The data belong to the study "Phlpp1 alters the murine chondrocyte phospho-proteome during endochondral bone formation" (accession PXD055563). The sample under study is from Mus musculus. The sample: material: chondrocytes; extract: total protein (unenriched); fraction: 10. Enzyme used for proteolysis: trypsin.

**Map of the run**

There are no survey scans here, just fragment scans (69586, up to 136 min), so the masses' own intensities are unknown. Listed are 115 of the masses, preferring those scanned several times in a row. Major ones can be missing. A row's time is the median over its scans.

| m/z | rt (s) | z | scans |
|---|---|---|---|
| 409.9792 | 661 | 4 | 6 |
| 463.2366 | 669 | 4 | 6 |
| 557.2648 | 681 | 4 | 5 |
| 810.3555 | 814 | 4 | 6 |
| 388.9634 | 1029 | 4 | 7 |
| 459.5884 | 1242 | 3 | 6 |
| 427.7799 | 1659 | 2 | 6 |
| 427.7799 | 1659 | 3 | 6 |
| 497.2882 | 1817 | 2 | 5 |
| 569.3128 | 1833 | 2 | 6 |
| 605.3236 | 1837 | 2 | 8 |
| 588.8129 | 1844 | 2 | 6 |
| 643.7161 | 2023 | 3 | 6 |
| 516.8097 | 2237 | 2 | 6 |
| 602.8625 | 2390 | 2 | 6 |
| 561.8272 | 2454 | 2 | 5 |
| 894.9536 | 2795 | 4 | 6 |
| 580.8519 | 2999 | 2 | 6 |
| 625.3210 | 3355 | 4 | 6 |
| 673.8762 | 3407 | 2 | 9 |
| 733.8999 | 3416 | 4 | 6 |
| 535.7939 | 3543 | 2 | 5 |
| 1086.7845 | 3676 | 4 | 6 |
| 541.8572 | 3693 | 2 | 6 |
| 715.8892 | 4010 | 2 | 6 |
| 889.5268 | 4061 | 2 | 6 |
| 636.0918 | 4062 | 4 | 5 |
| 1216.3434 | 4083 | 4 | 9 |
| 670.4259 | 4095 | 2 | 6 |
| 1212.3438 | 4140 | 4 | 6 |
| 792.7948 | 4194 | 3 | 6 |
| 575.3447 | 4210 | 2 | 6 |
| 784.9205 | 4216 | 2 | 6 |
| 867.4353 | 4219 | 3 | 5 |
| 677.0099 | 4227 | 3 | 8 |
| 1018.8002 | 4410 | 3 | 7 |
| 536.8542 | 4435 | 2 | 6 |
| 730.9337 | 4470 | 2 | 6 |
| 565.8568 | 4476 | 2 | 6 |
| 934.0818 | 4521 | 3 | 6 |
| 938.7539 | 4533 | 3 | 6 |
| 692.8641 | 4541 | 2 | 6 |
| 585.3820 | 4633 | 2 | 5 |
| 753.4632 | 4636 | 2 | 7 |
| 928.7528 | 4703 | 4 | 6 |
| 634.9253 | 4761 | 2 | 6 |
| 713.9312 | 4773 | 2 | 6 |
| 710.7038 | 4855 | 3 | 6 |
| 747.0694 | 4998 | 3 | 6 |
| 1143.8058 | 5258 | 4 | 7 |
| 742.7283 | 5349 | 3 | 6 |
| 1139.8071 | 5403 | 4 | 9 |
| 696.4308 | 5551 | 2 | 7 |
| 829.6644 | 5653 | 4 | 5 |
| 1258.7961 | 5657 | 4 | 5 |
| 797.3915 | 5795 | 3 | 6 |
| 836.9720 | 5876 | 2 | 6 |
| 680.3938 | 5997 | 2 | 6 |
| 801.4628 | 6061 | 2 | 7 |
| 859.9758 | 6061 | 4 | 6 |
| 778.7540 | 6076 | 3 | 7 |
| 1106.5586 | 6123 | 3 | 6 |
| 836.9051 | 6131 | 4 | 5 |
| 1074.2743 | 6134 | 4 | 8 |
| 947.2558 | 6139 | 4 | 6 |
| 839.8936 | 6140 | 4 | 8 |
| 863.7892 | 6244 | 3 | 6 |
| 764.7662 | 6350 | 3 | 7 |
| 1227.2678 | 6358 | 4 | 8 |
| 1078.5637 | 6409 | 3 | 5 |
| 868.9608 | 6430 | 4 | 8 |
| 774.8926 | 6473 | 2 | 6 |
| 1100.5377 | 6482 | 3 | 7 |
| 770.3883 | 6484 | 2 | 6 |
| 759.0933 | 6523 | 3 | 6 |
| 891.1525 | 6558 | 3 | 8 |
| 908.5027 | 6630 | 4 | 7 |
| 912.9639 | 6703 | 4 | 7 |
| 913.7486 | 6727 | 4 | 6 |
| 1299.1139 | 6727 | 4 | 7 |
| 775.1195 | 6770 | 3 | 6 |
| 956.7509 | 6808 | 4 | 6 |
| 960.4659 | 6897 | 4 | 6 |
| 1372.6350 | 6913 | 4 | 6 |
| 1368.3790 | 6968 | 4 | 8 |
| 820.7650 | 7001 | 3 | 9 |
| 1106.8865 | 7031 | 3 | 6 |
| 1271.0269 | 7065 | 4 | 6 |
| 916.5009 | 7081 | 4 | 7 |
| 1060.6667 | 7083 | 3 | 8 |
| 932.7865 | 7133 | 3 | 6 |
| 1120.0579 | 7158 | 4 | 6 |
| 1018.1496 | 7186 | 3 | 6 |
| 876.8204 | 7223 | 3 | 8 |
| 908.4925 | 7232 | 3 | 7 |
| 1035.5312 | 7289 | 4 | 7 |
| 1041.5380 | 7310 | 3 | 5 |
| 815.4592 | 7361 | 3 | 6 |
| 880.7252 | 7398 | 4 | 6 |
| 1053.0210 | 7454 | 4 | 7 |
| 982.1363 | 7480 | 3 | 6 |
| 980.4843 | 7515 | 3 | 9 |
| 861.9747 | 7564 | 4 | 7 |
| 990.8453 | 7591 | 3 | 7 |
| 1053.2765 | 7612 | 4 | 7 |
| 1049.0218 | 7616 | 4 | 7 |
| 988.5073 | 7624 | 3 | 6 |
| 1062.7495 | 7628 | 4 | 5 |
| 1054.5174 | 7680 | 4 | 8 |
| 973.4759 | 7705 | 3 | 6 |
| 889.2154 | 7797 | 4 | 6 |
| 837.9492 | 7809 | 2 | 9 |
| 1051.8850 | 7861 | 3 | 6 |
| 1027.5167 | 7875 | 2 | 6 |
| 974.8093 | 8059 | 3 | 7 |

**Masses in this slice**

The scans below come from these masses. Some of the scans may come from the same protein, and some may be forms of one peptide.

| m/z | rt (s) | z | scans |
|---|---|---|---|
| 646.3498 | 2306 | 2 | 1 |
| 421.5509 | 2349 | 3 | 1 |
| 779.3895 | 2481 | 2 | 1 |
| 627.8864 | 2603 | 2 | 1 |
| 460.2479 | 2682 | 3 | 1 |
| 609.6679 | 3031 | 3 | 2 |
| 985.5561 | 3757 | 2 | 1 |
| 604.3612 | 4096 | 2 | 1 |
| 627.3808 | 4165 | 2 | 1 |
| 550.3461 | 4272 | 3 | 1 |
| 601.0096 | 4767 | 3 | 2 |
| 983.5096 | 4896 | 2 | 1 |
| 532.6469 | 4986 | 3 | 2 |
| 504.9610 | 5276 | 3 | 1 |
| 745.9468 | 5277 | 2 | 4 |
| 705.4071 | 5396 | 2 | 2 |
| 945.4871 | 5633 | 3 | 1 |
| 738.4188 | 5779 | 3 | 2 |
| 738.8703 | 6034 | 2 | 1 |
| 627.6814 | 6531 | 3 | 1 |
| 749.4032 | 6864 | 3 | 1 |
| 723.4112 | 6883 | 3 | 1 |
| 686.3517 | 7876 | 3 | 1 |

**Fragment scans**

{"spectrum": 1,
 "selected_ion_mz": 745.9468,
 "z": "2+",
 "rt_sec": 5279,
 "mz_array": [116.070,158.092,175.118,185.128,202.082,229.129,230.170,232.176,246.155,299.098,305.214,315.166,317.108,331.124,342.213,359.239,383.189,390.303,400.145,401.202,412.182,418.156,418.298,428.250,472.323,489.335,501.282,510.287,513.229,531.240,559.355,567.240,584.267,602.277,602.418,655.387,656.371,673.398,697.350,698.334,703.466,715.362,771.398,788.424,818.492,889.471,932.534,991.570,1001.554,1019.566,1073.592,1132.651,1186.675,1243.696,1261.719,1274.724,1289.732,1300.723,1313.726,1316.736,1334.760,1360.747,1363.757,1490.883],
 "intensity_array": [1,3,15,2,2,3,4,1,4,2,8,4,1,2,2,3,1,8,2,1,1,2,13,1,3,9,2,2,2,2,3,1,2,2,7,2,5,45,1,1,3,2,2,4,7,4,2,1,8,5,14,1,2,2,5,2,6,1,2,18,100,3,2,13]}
Best match: (+304.21)-IALTDNSLIAR
Chance of being right: 99%
Fragment assignments: 175.118 is y1 +R; 246.155 is y2 +A; 359.239 is y3 +I; 472.323 is y4 +L; 559.355 is y5 +S; 673.398 is y6 +N; 788.424 is y7 +D; 889.471 is y8 +T; 1073.592 is y10 +AL; 418.298 is b1 +(+304.21)-I; 489.335 is b2 +A; 602.418 is b3 +L; 703.466 is b4 +T; 818.492 is b5 +D; 932.534 is b6 +N; 1019.566 is b7 +S; 1132.651 is b8 +L; 158.092 is y1-NH3; 229.129 is y2-NH3; 342.213 is y3-NH3; 655.387 is y6-H2O; 656.371 is y6-NH3; 771.398 is y7-NH3; 1001.554 is b7-H2O; 390.303 is a1; 991.570 is a7; 1490.883 is prec; 185.128 is int AL; 202.082 is int NS; 299.098 is int DNS-H2O; 315.166 is int NSL; 317.108 is int DNS; 331.124 is int TDN; 401.202 is int ALTD; 418.156 is int TDNS; 428.250 is int NSLI; 305.214 is whole tag

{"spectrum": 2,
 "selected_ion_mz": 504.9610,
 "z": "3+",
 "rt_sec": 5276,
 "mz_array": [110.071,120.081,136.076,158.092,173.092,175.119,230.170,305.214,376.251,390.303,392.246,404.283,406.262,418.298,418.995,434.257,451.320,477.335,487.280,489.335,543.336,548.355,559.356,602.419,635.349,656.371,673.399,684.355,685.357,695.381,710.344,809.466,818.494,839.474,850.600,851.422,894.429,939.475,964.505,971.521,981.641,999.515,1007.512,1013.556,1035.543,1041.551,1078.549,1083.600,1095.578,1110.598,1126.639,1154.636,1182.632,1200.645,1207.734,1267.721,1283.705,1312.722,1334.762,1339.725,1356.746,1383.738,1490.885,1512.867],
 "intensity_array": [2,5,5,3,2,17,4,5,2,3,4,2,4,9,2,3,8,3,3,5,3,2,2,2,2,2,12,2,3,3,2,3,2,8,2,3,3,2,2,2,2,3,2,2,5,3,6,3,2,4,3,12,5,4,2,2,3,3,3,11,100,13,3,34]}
Relative to scan 1, the neutral mass is about 21.98 Da heavier. The peaks in common include scan 1's b1, b2, b3, y1, y5 and y6. Shifted by that mass: that scan's b7 to 1041.551, b8 to 1154.636, y10 to 1095.578.
Best match: (+304.21)-IALTDNSLIAR plus a sodium ion in place of a proton (+21.982 Da), site not determined
Chance of being right: 90%
Fragment assignments: 175.119 is y1 +R; 559.356 is y5; 673.399 is y6 +N; 1095.578 is y10; 418.298 is b1 +(+304.21)-I; 489.335 is b2 +A; 602.419 is b3 +L; 1041.551 is b7; 1154.636 is b8 +L; 1267.721 is b9 +I; 158.092 is y1-NH3; 656.371 is y6-NH3; 894.429 is y8-NH3; 1007.512 is y9-NH3; 1078.549 is y10-NH3; 390.303 is a1; 1013.556 is a7; 1126.639 is a8; 1512.867 is prec; 305.214 is whole tag

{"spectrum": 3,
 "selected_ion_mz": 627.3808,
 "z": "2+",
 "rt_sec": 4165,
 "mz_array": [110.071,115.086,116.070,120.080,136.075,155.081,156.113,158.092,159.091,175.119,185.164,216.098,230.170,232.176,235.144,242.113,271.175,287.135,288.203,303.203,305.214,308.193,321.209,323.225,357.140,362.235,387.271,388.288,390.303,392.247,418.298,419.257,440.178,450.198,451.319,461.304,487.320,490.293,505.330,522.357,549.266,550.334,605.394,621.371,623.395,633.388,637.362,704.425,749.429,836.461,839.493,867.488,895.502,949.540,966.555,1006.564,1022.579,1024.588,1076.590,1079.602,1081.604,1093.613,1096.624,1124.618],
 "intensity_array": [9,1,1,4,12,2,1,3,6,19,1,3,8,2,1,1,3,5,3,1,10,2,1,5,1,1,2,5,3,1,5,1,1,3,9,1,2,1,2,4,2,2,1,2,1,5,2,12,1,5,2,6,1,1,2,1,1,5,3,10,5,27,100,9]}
Best match: (+304.21)-ISQAYVIR
Chance of being right: 99%
Fragment assignments: 175.119 is y1 +R; 288.203 is y2 +I; 387.271 is y3 +V; 550.334 is y4 +Y; 621.371 is y5 +A; 749.429 is y6 +Q; 836.461 is y7 +S; 418.298 is b1 +(+304.21)-I; 505.330 is b2 +S; 633.388 is b3 +Q; 704.425 is b4 +A; 867.488 is b5 +Y; 966.555 is b6 +V; 158.092 is y1-NH3; 271.175 is y2-NH3; 487.320 is b2-H2O; 390.303 is a1; 605.394 is a3; 839.493 is a5; 287.135 is int SQA; 450.198 is int SQAY; 136.075 is imm. Y; 305.214 is whole tag

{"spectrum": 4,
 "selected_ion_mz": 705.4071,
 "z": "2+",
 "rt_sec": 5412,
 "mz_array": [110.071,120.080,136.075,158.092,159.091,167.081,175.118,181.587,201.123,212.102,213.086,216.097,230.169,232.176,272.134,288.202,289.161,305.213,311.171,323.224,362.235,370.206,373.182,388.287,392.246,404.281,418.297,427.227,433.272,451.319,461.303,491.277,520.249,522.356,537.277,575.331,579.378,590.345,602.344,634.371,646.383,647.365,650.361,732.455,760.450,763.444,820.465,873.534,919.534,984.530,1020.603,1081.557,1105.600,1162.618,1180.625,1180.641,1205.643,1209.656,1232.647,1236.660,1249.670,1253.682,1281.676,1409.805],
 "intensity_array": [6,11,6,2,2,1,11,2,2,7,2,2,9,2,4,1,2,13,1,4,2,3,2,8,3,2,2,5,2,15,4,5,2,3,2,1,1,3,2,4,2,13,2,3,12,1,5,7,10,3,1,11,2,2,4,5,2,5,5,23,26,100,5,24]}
Best match: (+304.21)-GEVGLLFTNR
Chance of being right: 99%
Fragment assignments: 175.118 is y1 +R; 289.161 is y2 +N; 537.277 is y4 +FT; 650.361 is y5 +L; 763.444 is y6 +L; 820.465 is y7 +G; 919.534 is y8 +V; 362.235 is b1 +(+304.21)-G; 491.277 is b2 +E; 590.345 is b3 +V; 647.365 is b4 +G; 760.450 is b5 +L; 873.534 is b6 +L; 1020.603 is b7 +F; 158.092 is y1-NH3; 272.134 is y2-NH3; 373.182 is y3-NH3; 520.249 is y4-NH3; 732.455 is a5; 1409.805 is prec; 120.080 is imm. F; 305.213 is whole tag

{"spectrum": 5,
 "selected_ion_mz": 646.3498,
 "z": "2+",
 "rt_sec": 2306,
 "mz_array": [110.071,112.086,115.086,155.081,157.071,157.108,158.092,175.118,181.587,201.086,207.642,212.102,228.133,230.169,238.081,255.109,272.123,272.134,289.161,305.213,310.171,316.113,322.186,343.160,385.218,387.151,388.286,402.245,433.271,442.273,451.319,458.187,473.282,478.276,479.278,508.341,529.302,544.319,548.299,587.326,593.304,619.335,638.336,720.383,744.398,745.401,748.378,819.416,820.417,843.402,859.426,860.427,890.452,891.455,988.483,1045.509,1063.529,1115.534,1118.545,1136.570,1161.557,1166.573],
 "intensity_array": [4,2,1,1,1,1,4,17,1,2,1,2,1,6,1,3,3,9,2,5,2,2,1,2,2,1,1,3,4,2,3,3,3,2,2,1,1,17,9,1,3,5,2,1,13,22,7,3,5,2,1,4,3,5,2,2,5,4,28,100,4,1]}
Best match: (+304.21)-QDAEAAINR
Chance of being right: 99%
Fragment assignments: 175.118 is y1 +R; 289.161 is y2 +N; 402.245 is y3 +I; 473.282 is y4 +A; 544.319 is y5 +A; 744.398 is y7 +AE; 859.426 is y8 +D; 433.271 is b1 +(+304.21)-Q; 548.299 is b2 +D; 619.335 is b3 +A; 748.378 is b4 +E; 819.416 is b5 +A; 890.452 is b6 +A; 157.108 is y1-H2O; 158.092 is y1-NH3; 272.134 is y2-NH3; 385.218 is y3-NH3; 720.383 is a4; 272.123 is int AEA; 316.113 is int DAE; 343.160 is int AEAA; 387.151 is int DAEA; 112.086 is imm. R-NH3; 305.213 is whole tag

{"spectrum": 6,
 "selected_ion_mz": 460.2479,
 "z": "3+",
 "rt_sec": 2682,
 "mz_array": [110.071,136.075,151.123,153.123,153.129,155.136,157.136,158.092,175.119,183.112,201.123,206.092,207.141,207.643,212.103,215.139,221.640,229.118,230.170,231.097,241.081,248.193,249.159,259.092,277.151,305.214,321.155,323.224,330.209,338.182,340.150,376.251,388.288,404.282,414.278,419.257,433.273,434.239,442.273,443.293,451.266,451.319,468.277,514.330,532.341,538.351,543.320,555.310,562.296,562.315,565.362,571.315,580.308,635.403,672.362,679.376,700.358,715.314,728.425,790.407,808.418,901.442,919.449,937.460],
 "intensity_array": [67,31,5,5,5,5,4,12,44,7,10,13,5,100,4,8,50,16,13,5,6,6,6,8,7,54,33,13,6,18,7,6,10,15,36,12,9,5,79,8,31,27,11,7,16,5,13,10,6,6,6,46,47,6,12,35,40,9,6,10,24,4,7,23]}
Best match: (+304.21)-HEEVEIYR
Chance of being right: 99%
Fragment assignments: 175.119 is y1 +R; 338.182 is y2 +Y; 451.266 is y3 +I; 580.308 is y4 +E; 679.376 is y5 +V; 808.418 is y6 +E; 937.460 is y7 +E; 442.273 is b1 +(+304.21)-H; 221.640 is b1^2; 571.315 is b2 +E; 700.358 is b3 +E; 158.092 is y1-NH3; 321.155 is y2-NH3; 434.239 is y3-NH3; 562.296 is y4-H2O; 790.407 is y6-H2O; 919.449 is y7-H2O; 414.278 is a1; 543.320 is a2; 672.362 is a3; 201.123 is int EV-CO; 229.118 is int EV; 231.097 is int EE-CO; 241.081 is int EE-H2O; 259.092 is int EE; 110.071 is imm. H; 136.075 is imm. Y; 305.214 is whole tag

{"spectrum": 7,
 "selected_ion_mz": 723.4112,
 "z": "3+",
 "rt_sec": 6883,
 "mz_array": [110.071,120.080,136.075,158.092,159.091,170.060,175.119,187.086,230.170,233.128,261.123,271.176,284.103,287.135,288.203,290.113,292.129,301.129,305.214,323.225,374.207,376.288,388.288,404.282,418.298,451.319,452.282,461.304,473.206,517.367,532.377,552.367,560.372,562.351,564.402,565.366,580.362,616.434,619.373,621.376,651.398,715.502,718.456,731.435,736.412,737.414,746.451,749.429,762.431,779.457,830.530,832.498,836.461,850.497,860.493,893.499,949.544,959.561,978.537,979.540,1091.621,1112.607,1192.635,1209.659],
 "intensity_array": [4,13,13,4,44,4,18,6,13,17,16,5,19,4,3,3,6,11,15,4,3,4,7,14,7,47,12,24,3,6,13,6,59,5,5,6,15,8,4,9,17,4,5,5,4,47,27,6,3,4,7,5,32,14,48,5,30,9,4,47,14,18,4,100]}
Relative to scan 3, this peptide measures about 914.46 Da heavier. Recurring here: that scan's y1, y2, y5, y6 and y7.
Best match: (+304.21)-VGVWNVPYISQAYVIR
Chance of being right: 99%
Fragment assignments: 175.119 is y1 +R; 288.203 is y2 +I; 621.376 is y5 +AYV; 749.429 is y6 +Q; 836.461 is y7 +S; 949.544 is y8 +I; 1112.607 is y9 +Y; 1209.659 is y10 +P; 404.282 is b1 +(+304.21)-V; 461.304 is b2 +G; 560.372 is b3 +V; 746.451 is b4 +W; 860.493 is b5 +N; 959.561 is b6 +V; 158.092 is y1-NH3; 271.176 is y2-NH3; 1192.635 is y10-NH3; 376.288 is a1; 532.377 is a3; 718.456 is a4; 832.498 is a5; 233.128 is int PY-CO; 261.123 is int PY; 287.135 is int SQA; 301.129 is int WN; 374.207 is int PYI; 136.075 is imm. Y; 159.091 is imm. W; 305.214 is whole tag
Looks chimeric with: (+304.21)-FLGDIEIWNQAEK(+304.21) [z=3] - 451.319 is y1; 565.366 is b2; 580.362 is y2; 651.398 is y3; 737.414 is b4; 779.457 is y4; 850.497 is b5; 893.499 is y5; 979.540 is b6

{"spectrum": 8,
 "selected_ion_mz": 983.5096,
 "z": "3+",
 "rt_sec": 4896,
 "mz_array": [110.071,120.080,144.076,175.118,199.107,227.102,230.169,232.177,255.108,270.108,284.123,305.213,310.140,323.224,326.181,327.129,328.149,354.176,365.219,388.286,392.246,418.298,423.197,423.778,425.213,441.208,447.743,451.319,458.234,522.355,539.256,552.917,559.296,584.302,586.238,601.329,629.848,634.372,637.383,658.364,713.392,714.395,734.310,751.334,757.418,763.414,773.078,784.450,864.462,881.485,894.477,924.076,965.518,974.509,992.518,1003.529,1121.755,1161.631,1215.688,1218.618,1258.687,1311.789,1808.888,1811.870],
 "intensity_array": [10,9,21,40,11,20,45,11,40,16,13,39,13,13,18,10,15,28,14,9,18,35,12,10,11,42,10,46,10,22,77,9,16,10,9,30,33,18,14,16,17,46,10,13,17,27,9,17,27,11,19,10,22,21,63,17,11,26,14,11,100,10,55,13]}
Best match: (+304.21)-ISEETQPETEELPPVAHGVPITDR
Chance of being right: 99%
Fragment assignments: 175.118 is y1 +R; 601.329 is y5; 757.418 is y7 +GV; 894.477 is y8 +H; 447.743 is y8^2; 965.518 is y9 +A; 1161.631 is y11 +PV; 1258.687 is y12 +P; 629.848 is y12^2; 418.298 is b1 +(+304.21)-I; 634.372 is b3 +SE; 763.414 is b4 +E; 864.462 is b5 +T; 992.518 is b6 +Q; 1218.618 is b8 +PE; 584.302 is y5-NH3; 974.509 is b6-H2O; 310.140 is int PET-H2O; 328.149 is int PET; 365.219 is int PPVA; 559.296 is int PPVAHG; 586.238 is int PETEE; 110.071 is imm. H; 305.213 is whole tag

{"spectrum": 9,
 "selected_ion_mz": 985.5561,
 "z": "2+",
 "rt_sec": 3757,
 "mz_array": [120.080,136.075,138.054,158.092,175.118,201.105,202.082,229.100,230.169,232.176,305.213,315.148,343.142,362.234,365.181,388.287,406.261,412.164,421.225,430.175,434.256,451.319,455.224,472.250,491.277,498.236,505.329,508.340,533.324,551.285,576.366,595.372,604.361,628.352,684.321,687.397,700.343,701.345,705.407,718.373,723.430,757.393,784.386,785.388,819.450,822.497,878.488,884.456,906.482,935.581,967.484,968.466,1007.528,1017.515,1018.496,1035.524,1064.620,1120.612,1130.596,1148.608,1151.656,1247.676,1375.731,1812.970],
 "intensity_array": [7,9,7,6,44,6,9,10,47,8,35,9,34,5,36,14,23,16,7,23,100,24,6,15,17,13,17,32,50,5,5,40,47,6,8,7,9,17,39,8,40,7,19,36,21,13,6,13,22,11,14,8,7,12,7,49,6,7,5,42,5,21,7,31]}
Best match: (+304.21)-EVATNSELVQSGK(+304.21)
Chance of being right: 99%
Fragment assignments: 451.319 is y1 +K(+304.21); 508.340 is y2 +G; 595.372 is y3 +S; 723.430 is y4 +Q; 822.497 is y5 +V; 935.581 is y6 +L; 1064.620 is y7 +E; 1151.656 is y8 +S; 434.256 is b1 +(+304.21)-E; 533.324 is b2 +V; 604.361 is b3 +A; 705.407 is b4 +T; 819.450 is b5 +N; 906.482 is b6 +S; 1035.524 is b7 +E; 1148.608 is b8 +L; 1247.676 is b9 +V; 1375.731 is b10 +Q; 687.397 is b4-H2O; 1017.515 is b7-H2O; 1018.496 is b7-NH3; 1130.596 is b8-H2O; 406.261 is a1; 505.329 is a2; 576.366 is a3; 878.488 is a6; 1007.528 is a7; 1120.612 is a8; 202.082 is int NS; 305.213 is whole tag

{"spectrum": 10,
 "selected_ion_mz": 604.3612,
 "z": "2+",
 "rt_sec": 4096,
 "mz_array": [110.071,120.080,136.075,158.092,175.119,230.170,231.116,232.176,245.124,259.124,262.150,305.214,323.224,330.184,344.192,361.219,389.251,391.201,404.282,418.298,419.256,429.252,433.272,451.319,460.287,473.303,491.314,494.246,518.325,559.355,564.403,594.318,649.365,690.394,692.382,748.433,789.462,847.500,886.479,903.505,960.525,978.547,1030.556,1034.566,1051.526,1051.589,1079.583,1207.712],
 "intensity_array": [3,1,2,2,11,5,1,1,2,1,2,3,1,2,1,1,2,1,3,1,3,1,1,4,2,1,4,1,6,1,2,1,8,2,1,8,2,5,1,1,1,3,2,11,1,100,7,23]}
Best match: (+304.21)-NVMVVVSR
Chance of being right: 99%
Fragment assignments: 175.119 is y1 +R; 262.150 is y2 +S; 361.219 is y3 +V; 460.287 is y4 +V; 559.355 is y5 +V; 690.394 is y6 +M; 789.462 is y7 +V; 419.256 is b1 +(+304.21)-N; 518.325 is b2 +V; 649.365 is b3 +M; 748.433 is b4 +V; 847.500 is b5 +V; 158.092 is y1-NH3; 245.124 is y2-NH3; 344.192 is y3-NH3; 1207.712 is prec; 330.184 is int VMV; 429.252 is int VMVV; 305.214 is whole tag

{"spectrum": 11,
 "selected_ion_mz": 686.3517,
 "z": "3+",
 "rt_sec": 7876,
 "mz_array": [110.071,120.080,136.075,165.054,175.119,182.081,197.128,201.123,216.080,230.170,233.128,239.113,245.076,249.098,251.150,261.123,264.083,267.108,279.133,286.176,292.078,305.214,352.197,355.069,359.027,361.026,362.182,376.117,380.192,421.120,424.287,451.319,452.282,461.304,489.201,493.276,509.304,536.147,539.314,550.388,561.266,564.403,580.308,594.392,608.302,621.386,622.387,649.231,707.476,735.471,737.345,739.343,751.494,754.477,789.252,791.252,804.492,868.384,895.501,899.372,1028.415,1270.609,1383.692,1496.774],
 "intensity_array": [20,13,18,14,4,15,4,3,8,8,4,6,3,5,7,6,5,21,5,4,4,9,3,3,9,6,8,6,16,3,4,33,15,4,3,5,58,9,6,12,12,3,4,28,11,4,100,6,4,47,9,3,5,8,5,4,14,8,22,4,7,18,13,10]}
Best match: (+304.21)-FGIIC(+57.02)MEDLIHEIY
Chance of being right: 99%
Fragment assignments: 182.081 is y1 +Y; 561.266 is y4 +HEI; 452.282 is b1 +(+304.21)-F; 509.304 is b2 +G; 622.387 is b3 +I; 735.471 is b4 +I; 895.501 is b5 +C(+57.02); 1270.609 is b8 +MED; 1383.692 is b9 +L; 1496.774 is b10 +I; 424.287 is a1; 594.392 is a3; 707.476 is a4; 239.113 is int HE-CO; 245.076 is int ED; 249.098 is int HE-H2O; 251.150 is int IH; 264.083 is int C(+57.02)M-CO; 267.108 is int HE; 292.078 is int C(+57.02)M; 362.182 is int IHE-H2O; 376.117 is int MED; 380.192 is int IHE; 421.120 is int C(+57.02)ME; 489.201 is int MEDL; 493.276 is int LIHE; 536.147 is int C(+57.02)MED; 110.071 is imm. H; 120.080 is imm. F; 136.075 is imm. Y; 305.214 is whole tag

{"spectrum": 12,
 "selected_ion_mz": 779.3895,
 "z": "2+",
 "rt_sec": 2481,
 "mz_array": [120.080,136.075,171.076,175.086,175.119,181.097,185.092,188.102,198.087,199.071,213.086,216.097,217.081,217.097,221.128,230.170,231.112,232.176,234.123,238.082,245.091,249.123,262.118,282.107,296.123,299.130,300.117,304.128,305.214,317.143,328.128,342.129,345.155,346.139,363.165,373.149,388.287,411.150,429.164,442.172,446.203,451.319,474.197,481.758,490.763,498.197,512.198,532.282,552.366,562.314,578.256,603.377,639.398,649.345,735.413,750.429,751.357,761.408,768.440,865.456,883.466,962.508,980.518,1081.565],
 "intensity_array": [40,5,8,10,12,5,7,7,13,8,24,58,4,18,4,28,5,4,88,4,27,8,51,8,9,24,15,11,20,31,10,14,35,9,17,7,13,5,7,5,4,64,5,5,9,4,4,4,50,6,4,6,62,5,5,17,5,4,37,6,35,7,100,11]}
Best match: NFTNTPDESTK(+304.21)
Chance of being right: 99%
Fragment assignments: 451.319 is y1 +K(+304.21); 552.366 is y2 +T; 639.398 is y3 +S; 768.440 is y4 +E; 883.466 is y5 +D; 980.518 is y6 +P; 490.763 is y6^2; 1081.565 is y7 +T; 262.118 is b2 +NF; 363.165 is b3 +T; 578.256 is b5 +NT; 750.429 is y4-H2O; 865.456 is y5-H2O; 962.508 is y6-H2O; 481.758 is y6-H2O^2; 532.282 is y7-H2O^2; 245.091 is b2-NH3; 345.155 is b3-H2O; 346.139 is b3-NH3; 234.123 is a2; 185.092 is int PD-CO; 188.102 is int TN-CO; 198.087 is int TN-H2O; 199.071 is int ES-H2O; 213.086 is int PD; 216.097 is int TN; 217.081 is int ES; 221.128 is int FT-CO; 231.112 is int FT-H2O; 249.123 is int FT; 317.143 is int TNT; 342.129 is int PDE; 429.164 is int PDES; 120.080 is imm. F; 305.214 is whole tag

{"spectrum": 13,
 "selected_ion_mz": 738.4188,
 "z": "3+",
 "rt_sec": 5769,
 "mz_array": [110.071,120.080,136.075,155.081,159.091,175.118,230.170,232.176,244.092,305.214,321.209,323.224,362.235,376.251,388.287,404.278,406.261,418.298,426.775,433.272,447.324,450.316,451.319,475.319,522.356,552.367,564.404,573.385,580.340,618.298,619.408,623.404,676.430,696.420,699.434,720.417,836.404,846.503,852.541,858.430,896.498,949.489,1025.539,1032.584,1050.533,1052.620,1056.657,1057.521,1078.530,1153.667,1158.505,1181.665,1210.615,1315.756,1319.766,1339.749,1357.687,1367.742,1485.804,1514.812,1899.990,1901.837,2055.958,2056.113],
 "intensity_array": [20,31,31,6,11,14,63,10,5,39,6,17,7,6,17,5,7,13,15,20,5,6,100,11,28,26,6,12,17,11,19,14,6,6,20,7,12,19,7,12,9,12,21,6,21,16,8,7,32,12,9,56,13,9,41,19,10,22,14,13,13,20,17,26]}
Best match: (+304.21)-K(+304.21)DAEEWFFTK(+304.21)
Chance of being right: 99%
Fragment assignments: 451.319 is y1 +K(+304.21); 552.367 is y2 +T; 699.434 is y3 +F; 846.503 is y4 +F; 1032.584 is y5 +W; 852.541 is b2 +(+304.21)-K(+304.21)D; 426.775 is b2^2; 1052.620 is b4 +AE; 1181.665 is b5 +E; 1367.742 is b6 +W; 1514.812 is b7 +F; 1153.667 is a5; 1339.749 is a6; 120.080 is imm. F; 159.091 is imm. W; 305.214 is whole tag

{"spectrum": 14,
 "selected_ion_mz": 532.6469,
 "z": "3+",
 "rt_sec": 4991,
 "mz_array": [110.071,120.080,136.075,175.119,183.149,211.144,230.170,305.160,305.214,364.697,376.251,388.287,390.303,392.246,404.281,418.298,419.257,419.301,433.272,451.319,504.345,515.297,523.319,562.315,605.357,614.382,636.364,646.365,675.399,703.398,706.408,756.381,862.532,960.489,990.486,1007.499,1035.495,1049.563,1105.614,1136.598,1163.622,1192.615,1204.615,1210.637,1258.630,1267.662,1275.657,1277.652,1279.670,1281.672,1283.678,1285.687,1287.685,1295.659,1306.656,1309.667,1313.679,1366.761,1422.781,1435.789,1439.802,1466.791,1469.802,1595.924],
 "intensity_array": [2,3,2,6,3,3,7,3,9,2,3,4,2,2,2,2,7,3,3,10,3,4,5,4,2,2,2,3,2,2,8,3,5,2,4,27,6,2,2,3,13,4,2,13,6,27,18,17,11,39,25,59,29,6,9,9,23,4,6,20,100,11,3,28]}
Best match: (+304.21)-SVNELIYK(+304.21), carrying a sodium ion in place of a proton (+21.982 Da) at an undetermined site
Chance of being right: 40%
Fragment assignments: 451.319 is y1 +K(+304.21); 614.382 is y2 +Y; 1105.614 is y6; 392.246 is b1 +(+304.21)-S; 605.357 is b3 +VN; 756.381 is b4 +E(+21.98); 1595.924 is prec; 136.075 is imm. Y; 305.214 is whole tag

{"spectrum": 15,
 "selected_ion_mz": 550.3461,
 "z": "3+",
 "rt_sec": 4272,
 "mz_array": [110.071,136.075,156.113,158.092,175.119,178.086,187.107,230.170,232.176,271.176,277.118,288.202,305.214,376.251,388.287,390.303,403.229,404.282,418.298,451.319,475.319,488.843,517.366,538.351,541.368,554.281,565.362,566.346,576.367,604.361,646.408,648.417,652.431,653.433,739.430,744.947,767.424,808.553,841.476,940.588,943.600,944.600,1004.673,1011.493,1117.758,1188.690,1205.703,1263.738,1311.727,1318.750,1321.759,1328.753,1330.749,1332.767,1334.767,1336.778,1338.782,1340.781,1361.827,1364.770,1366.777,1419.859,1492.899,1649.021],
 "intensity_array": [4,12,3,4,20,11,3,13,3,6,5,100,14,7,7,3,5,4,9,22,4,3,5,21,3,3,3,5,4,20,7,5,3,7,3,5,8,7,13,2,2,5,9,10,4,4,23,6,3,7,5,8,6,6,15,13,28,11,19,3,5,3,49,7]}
Best match: (+304.21)-AK(+304.21)PVLEDLR
Chance of being right: 99%
Fragment assignments: 175.119 is y1 +R; 288.202 is y2 +L; 403.229 is y3 +D; 841.476 is y7; 376.251 is b1 +(+304.21)-A; 808.553 is b2 +K(+304.21); 1004.673 is b4 +PV; 1117.758 is b5 +L; 1361.827 is b7 +ED; 158.092 is y1-NH3; 271.176 is y2-NH3; 1649.021 is prec; 554.281 is int PVLED; 305.214 is whole tag

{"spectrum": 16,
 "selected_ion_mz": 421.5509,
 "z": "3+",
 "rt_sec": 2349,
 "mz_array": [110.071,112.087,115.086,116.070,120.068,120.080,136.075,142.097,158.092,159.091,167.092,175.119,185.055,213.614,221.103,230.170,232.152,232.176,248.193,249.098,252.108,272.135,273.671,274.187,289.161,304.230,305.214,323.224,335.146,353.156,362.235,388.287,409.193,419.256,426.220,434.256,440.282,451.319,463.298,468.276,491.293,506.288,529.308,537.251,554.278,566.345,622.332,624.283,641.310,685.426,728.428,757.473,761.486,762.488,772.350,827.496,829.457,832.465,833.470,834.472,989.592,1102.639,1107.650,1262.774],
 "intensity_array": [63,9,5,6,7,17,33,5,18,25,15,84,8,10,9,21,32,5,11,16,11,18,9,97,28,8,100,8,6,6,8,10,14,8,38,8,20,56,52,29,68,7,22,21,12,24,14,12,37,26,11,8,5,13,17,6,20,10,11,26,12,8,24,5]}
Best match: (+304.21)-WMSQHNR
Chance of being right: 99%
Fragment assignments: 175.119 is y1 +R; 289.161 is y2 +N; 426.220 is y3 +H; 213.614 is y3^2; 554.278 is y4 +Q; 641.310 is y5 +S; 772.350 is y6 +M; 491.293 is b1 +(+304.21)-W; 622.332 is b2 +M; 158.092 is y1-NH3; 272.135 is y2-NH3; 409.193 is y3-NH3; 537.251 is y4-NH3; 624.283 is y5-NH3; 463.298 is a1; 335.146 is int SQH-H2O; 353.156 is int SQH; 110.071 is imm. H; 112.087 is imm. R-NH3; 159.091 is imm. W; 305.214 is whole tag

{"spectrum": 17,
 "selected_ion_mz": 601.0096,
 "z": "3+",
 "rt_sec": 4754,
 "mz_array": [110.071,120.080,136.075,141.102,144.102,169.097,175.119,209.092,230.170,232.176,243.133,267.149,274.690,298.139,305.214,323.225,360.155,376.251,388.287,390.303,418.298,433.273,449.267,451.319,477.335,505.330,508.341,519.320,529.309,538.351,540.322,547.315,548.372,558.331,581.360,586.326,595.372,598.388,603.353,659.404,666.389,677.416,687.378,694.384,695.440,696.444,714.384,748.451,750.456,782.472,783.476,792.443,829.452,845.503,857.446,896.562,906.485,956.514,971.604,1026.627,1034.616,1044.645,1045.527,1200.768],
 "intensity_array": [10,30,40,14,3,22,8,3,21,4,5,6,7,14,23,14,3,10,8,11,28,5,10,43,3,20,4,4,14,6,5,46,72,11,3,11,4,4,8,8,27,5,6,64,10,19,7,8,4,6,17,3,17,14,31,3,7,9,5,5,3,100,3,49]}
Best match: (+304.21)-AGNFYVPAEPK(+304.21)
Chance of being right: 99%
Fragment assignments: 451.319 is y1 +K(+304.21); 548.372 is y2 +P; 274.690 is y2^2; 677.416 is y3 +E; 748.451 is y4 +A; 845.503 is y5 +P; 376.251 is b1 +(+304.21)-A; 433.273 is b2 +G; 547.315 is b3 +N; 694.384 is b4 +F; 857.446 is b5 +Y; 956.514 is b6 +V; 659.404 is y3-H2O; 529.309 is b3-H2O; 519.320 is a3; 666.389 is a4; 829.452 is a5; 141.102 is int PA-CO; 169.097 is int PA; 298.139 is int PAE; 120.080 is imm. F; 136.075 is imm. Y; 305.214 is whole tag

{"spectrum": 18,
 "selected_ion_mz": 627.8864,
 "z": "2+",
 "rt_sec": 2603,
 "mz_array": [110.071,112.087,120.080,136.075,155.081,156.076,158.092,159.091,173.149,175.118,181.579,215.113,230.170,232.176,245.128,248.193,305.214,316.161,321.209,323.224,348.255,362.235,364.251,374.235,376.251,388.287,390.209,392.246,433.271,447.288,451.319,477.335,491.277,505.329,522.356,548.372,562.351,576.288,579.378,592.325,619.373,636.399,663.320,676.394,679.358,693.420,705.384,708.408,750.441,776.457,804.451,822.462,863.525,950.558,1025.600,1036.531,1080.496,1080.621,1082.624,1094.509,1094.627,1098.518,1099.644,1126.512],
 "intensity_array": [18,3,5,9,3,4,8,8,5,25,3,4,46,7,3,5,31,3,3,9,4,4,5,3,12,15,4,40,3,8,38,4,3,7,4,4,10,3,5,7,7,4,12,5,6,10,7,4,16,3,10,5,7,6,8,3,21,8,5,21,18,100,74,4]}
Best match: (+304.21)-TVGGGQK(+304.21)
Chance of being right: 99%
Fragment assignments: 451.319 is y1 +K(+304.21); 579.378 is y2 +Q; 636.399 is y3 +G; 693.420 is y4 +G; 750.441 is y5 +G; 505.329 is b2 +(+304.21)-TV; 562.351 is b3 +G; 619.373 is b4 +G; 676.394 is b5 +G; 804.451 is b6 +Q; 477.335 is a2; 776.457 is a6; 305.214 is whole tag

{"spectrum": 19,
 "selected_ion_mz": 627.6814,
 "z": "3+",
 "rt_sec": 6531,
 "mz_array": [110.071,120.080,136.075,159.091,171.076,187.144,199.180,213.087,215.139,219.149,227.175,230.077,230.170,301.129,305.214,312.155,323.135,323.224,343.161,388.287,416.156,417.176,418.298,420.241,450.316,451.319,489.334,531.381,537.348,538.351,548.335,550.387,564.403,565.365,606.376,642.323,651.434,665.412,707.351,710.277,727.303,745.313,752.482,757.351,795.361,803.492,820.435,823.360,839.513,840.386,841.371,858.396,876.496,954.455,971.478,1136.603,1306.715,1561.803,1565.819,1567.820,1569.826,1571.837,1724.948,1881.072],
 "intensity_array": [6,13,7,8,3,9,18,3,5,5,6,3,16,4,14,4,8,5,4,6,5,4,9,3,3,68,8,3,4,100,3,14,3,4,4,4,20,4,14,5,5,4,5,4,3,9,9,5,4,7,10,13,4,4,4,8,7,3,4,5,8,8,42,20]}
Best match: LLDNWDTLASTLSK(+304.21)
Chance of being right: 99%
Fragment assignments: 451.319 is y1 +K(+304.21); 538.351 is y2 +S; 651.434 is y3 +L; 752.482 is y4 +T; 839.513 is y5 +S; 227.175 is b2 +LL; 642.323 is b5 +DNW; 757.351 is b6 +D; 858.396 is b7 +T; 971.478 is b8 +L; 840.386 is b7-H2O; 841.371 is b7-NH3; 954.455 is b8-NH3; 199.180 is a2; 187.144 is int TL-CO; 215.139 is int TL; 230.077 is int DN; 301.129 is int NW; 343.161 is int LDN; 416.156 is int DNW; 159.091 is imm. W; 305.214 is whole tag

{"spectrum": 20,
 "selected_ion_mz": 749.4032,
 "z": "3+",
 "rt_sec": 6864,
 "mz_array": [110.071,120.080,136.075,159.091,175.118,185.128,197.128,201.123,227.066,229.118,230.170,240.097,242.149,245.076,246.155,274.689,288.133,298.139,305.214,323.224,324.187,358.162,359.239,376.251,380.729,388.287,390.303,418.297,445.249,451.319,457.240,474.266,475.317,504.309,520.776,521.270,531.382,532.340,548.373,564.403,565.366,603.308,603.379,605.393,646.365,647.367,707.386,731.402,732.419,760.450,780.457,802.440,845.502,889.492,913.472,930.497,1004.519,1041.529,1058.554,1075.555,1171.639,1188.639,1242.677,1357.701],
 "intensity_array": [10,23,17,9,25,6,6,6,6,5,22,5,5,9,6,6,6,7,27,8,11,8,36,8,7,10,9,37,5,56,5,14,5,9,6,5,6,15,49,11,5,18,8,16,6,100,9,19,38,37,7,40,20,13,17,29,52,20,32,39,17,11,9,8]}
Best match: (+304.21)-VQDLETRNAELEQQLR
Chance of being right: 50%
Fragment assignments: 175.118 is y1 +R; 532.340 is b2 +(+304.21)-VQ; 647.367 is b3 +D; 760.450 is b4 +L; 889.492 is b5 +E; 1242.677 is b8-H2O; 358.162 is int DLE; 305.214 is whole tag

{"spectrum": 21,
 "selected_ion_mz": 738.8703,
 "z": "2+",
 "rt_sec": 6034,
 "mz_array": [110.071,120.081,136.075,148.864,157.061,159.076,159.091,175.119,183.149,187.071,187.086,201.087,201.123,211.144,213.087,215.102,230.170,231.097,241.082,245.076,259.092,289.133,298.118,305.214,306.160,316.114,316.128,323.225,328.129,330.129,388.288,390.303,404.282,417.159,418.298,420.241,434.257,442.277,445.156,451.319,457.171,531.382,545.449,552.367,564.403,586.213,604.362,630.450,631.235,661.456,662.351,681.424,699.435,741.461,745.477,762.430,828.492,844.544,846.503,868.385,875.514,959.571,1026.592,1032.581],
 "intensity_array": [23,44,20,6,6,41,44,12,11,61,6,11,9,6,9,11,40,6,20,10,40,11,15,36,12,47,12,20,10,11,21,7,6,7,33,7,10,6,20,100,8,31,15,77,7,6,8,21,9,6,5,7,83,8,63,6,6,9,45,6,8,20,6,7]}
Against scan 13, the neutral mass is about 736.51 Da lighter. Recurring here: scan 13's y1, y2, y3, y4 and y5. Moved by the same mass: scan 13's b4 to 316.114 (b3 here), b5 to 445.156 (b4 here), b6 to 631.235 (b5 here).
Best match: DAEEWFFTK(+304.21)
Chance of being right: 99%
Fragment assignments: 451.319 is y1 +K(+304.21); 552.367 is y2 +T; 699.435 is y3 +F; 846.503 is y4 +F; 1032.581 is y5 +W; 187.071 is b2 +DA; 316.114 is b3 +E; 445.156 is b4 +E; 631.235 is b5 +W; 681.424 is y3-H2O; 828.492 is y4-H2O; 159.076 is a2; 417.159 is a4; 201.087 is int AE; 231.097 is int EE-CO; 241.082 is int EE-H2O; 259.092 is int EE; 298.118 is int EW-H2O; 316.128 is int EW; 330.129 is int AEE; 120.081 is imm. F; 159.091 is imm. W; 305.214 is whole tag

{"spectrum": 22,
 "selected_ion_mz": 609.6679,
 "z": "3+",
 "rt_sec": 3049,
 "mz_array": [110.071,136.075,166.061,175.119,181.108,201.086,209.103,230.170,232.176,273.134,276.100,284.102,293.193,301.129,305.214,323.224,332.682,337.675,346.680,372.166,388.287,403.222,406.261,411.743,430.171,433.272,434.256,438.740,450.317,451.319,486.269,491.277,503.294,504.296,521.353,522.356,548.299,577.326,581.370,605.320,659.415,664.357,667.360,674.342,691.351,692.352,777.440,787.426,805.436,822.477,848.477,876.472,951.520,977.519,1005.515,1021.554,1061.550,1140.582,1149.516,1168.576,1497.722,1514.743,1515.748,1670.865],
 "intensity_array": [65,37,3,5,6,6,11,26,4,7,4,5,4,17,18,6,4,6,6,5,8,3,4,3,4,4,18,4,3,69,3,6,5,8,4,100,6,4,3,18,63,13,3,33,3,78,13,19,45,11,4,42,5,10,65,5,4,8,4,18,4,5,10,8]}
Best match: (+304.21)-EGGGSLAEYHAK(+304.21)
Chance of being right: 99%
Fragment assignments: 451.319 is y1 +K(+304.21); 522.356 is y2 +A; 659.415 is y3 +H; 822.477 is y4 +Y; 411.743 is y4^2; 951.520 is y5 +E; 434.256 is b1 +(+304.21)-E; 491.277 is b2 +G; 548.299 is b3 +G; 605.320 is b4 +G; 692.352 is b5 +S; 805.436 is b6 +L; 876.472 is b7 +A; 1005.515 is b8 +E; 1168.576 is b9 +Y; 674.342 is b5-H2O; 787.426 is b6-H2O; 406.261 is a1; 577.326 is a4; 664.357 is a5; 777.440 is a6; 848.477 is a7; 977.519 is a8; 1140.582 is a9; 181.108 is int HA-CO; 201.086 is int AE; 209.103 is int HA; 273.134 is int YH-CO; 301.129 is int YH; 372.166 is int YHA; 430.171 is int EYH; 110.071 is imm. H; 136.075 is imm. Y; 305.214 is whole tag

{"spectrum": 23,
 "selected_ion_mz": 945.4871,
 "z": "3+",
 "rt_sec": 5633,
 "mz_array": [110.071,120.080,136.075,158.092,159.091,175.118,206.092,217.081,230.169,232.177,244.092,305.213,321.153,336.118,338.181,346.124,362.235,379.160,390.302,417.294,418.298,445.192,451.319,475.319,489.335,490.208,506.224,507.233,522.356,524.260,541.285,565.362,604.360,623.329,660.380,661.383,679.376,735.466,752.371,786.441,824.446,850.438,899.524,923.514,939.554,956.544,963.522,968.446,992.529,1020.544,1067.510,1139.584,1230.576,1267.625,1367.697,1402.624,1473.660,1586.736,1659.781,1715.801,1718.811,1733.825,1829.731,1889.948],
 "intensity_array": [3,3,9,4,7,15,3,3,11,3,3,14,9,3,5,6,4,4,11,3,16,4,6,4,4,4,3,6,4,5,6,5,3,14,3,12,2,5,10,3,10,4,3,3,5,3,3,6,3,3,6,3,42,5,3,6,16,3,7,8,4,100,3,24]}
Best match: no reliable match
Part of the spectrum fits: (+304.21)-IAGDYVSEEVWYR [z=2] - 175.118 is y1; 338.181 is y2; 489.335 is b2; 524.260 is y3; 623.329 is y4; 661.383 is b4; 752.371 is y5; 824.446 is b5; 923.514 is b6; 968.446 is y7; 1067.510 is y8; 1139.584 is b8; 1230.576 is y9; 1367.697 is b10; 1402.624 is y11; 1473.660 is y12

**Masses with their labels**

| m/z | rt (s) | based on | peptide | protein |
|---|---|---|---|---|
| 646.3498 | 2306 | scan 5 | (+304.21)-QDAEAAINR | Fth1 |
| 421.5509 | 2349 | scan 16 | (+304.21)-WMSQHNR | Pafah1b2 |
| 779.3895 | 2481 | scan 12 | NFTNTPDESTK(+304.21) | Impact |
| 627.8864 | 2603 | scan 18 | (+304.21)-TVGGGQK(+304.21) | Plod3 |
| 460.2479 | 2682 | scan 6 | (+304.21)-HEEVEIYR | APOA1 of Bos taurus, a contaminant |
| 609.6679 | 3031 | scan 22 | (+304.21)-EGGGSLAEYHAK(+304.21) | APOA1 of Bos taurus, a contaminant |
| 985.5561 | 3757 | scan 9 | (+304.21)-EVATNSELVQSGK(+304.21) | KRT14 of Homo sapiens (or a close relative), a contaminant |
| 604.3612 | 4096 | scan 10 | (+304.21)-NVMVVVSR | Impact |
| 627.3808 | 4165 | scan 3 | (+304.21)-ISQAYVIR | Plod3 |
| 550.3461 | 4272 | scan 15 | (+304.21)-AK(+304.21)PVLEDLR | APOA1 of Bos taurus, a contaminant |
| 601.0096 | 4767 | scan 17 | (+304.21)-AGNFYVPAEPK(+304.21) | Rpl7 |
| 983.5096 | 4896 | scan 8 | (+304.21)-ISEETQPETEELPPVAHGVPITDR | Impact |
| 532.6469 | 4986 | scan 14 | (+304.21)-SVNELIYK(+304.21) and a sodium ion in place of a proton (+21.982 Da), position not fixed by the fragments (only a guess) | Rpl7, if the peptide is right |
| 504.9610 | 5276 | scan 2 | (+304.21)-IALTDNSLIAR with a sodium ion in place of a proton (+21.982 Da) (unlocalised) | Rpl7 |
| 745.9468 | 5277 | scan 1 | (+304.21)-IALTDNSLIAR | Rpl7 |
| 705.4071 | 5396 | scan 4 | (+304.21)-GEVGLLFTNR | Mrto4 |
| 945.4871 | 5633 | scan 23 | not assigned | - |
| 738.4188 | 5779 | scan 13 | (+304.21)-K(+304.21)DAEEWFFTK(+304.21) | KRT14 of Homo sapiens (or a close relative), a contaminant |
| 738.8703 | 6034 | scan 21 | DAEEWFFTK(+304.21) | KRT14 of Homo sapiens (or a close relative), a contaminant |
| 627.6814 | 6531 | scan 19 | LLDNWDTLASTLSK(+304.21) | APOA1 of Bos taurus, a contaminant |
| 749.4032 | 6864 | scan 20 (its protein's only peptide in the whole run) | (+304.21)-VQDLETRNAELEQQLR (only a guess) | Homer3, if the peptide is right (rests on one peptide) |
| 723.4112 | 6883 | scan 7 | (+304.21)-VGVWNVPYISQAYVIR | Plod3 |
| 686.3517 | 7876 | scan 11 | (+304.21)-FGIIC(+57.02)MEDLIHEIY | Rpl7 |

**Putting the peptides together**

- Scans 1, 2, 11 and 17: 3 peptides of Large ribosomal subunit protein uL30 (Rpl7, P14148). These scans cover residues 100-110, 189-199 and 204-217 of its 270 residues. Scan 14 may belong here too.
- Scans 3, 7 and 18: 3 peptides of Multifunctional procollagen lysine hydroxylase and glycosyltransferase LH3 (Plod3, Q9R0E1). These scans cover residues 86-92 and 456-471 of its 741 residues.
- Scans 6, 15, 19 and 22: 4 peptides of Apolipoprotein A-I (APOA1, P15497, Bos taurus), a common contaminant. These scans cover residues 69-82, 132-139, 206-217 and 229-237 of its 265 residues.
- Scans 8, 10 and 12: 3 peptides of Protein IMPACT (Impact, O55091). These scans cover residues 158-181, 258-265 and 292-302 of its 318 residues.
- Scans 9, 13 and 21: 3 peptides of Keratin, type I cytoskeletal 14 (KRT14, P02533, Homo sapiens), a common contaminant. These scans cover residues 300-309 and 316-328 of its 472 residues. 1 of the peptides could also come from a close relative.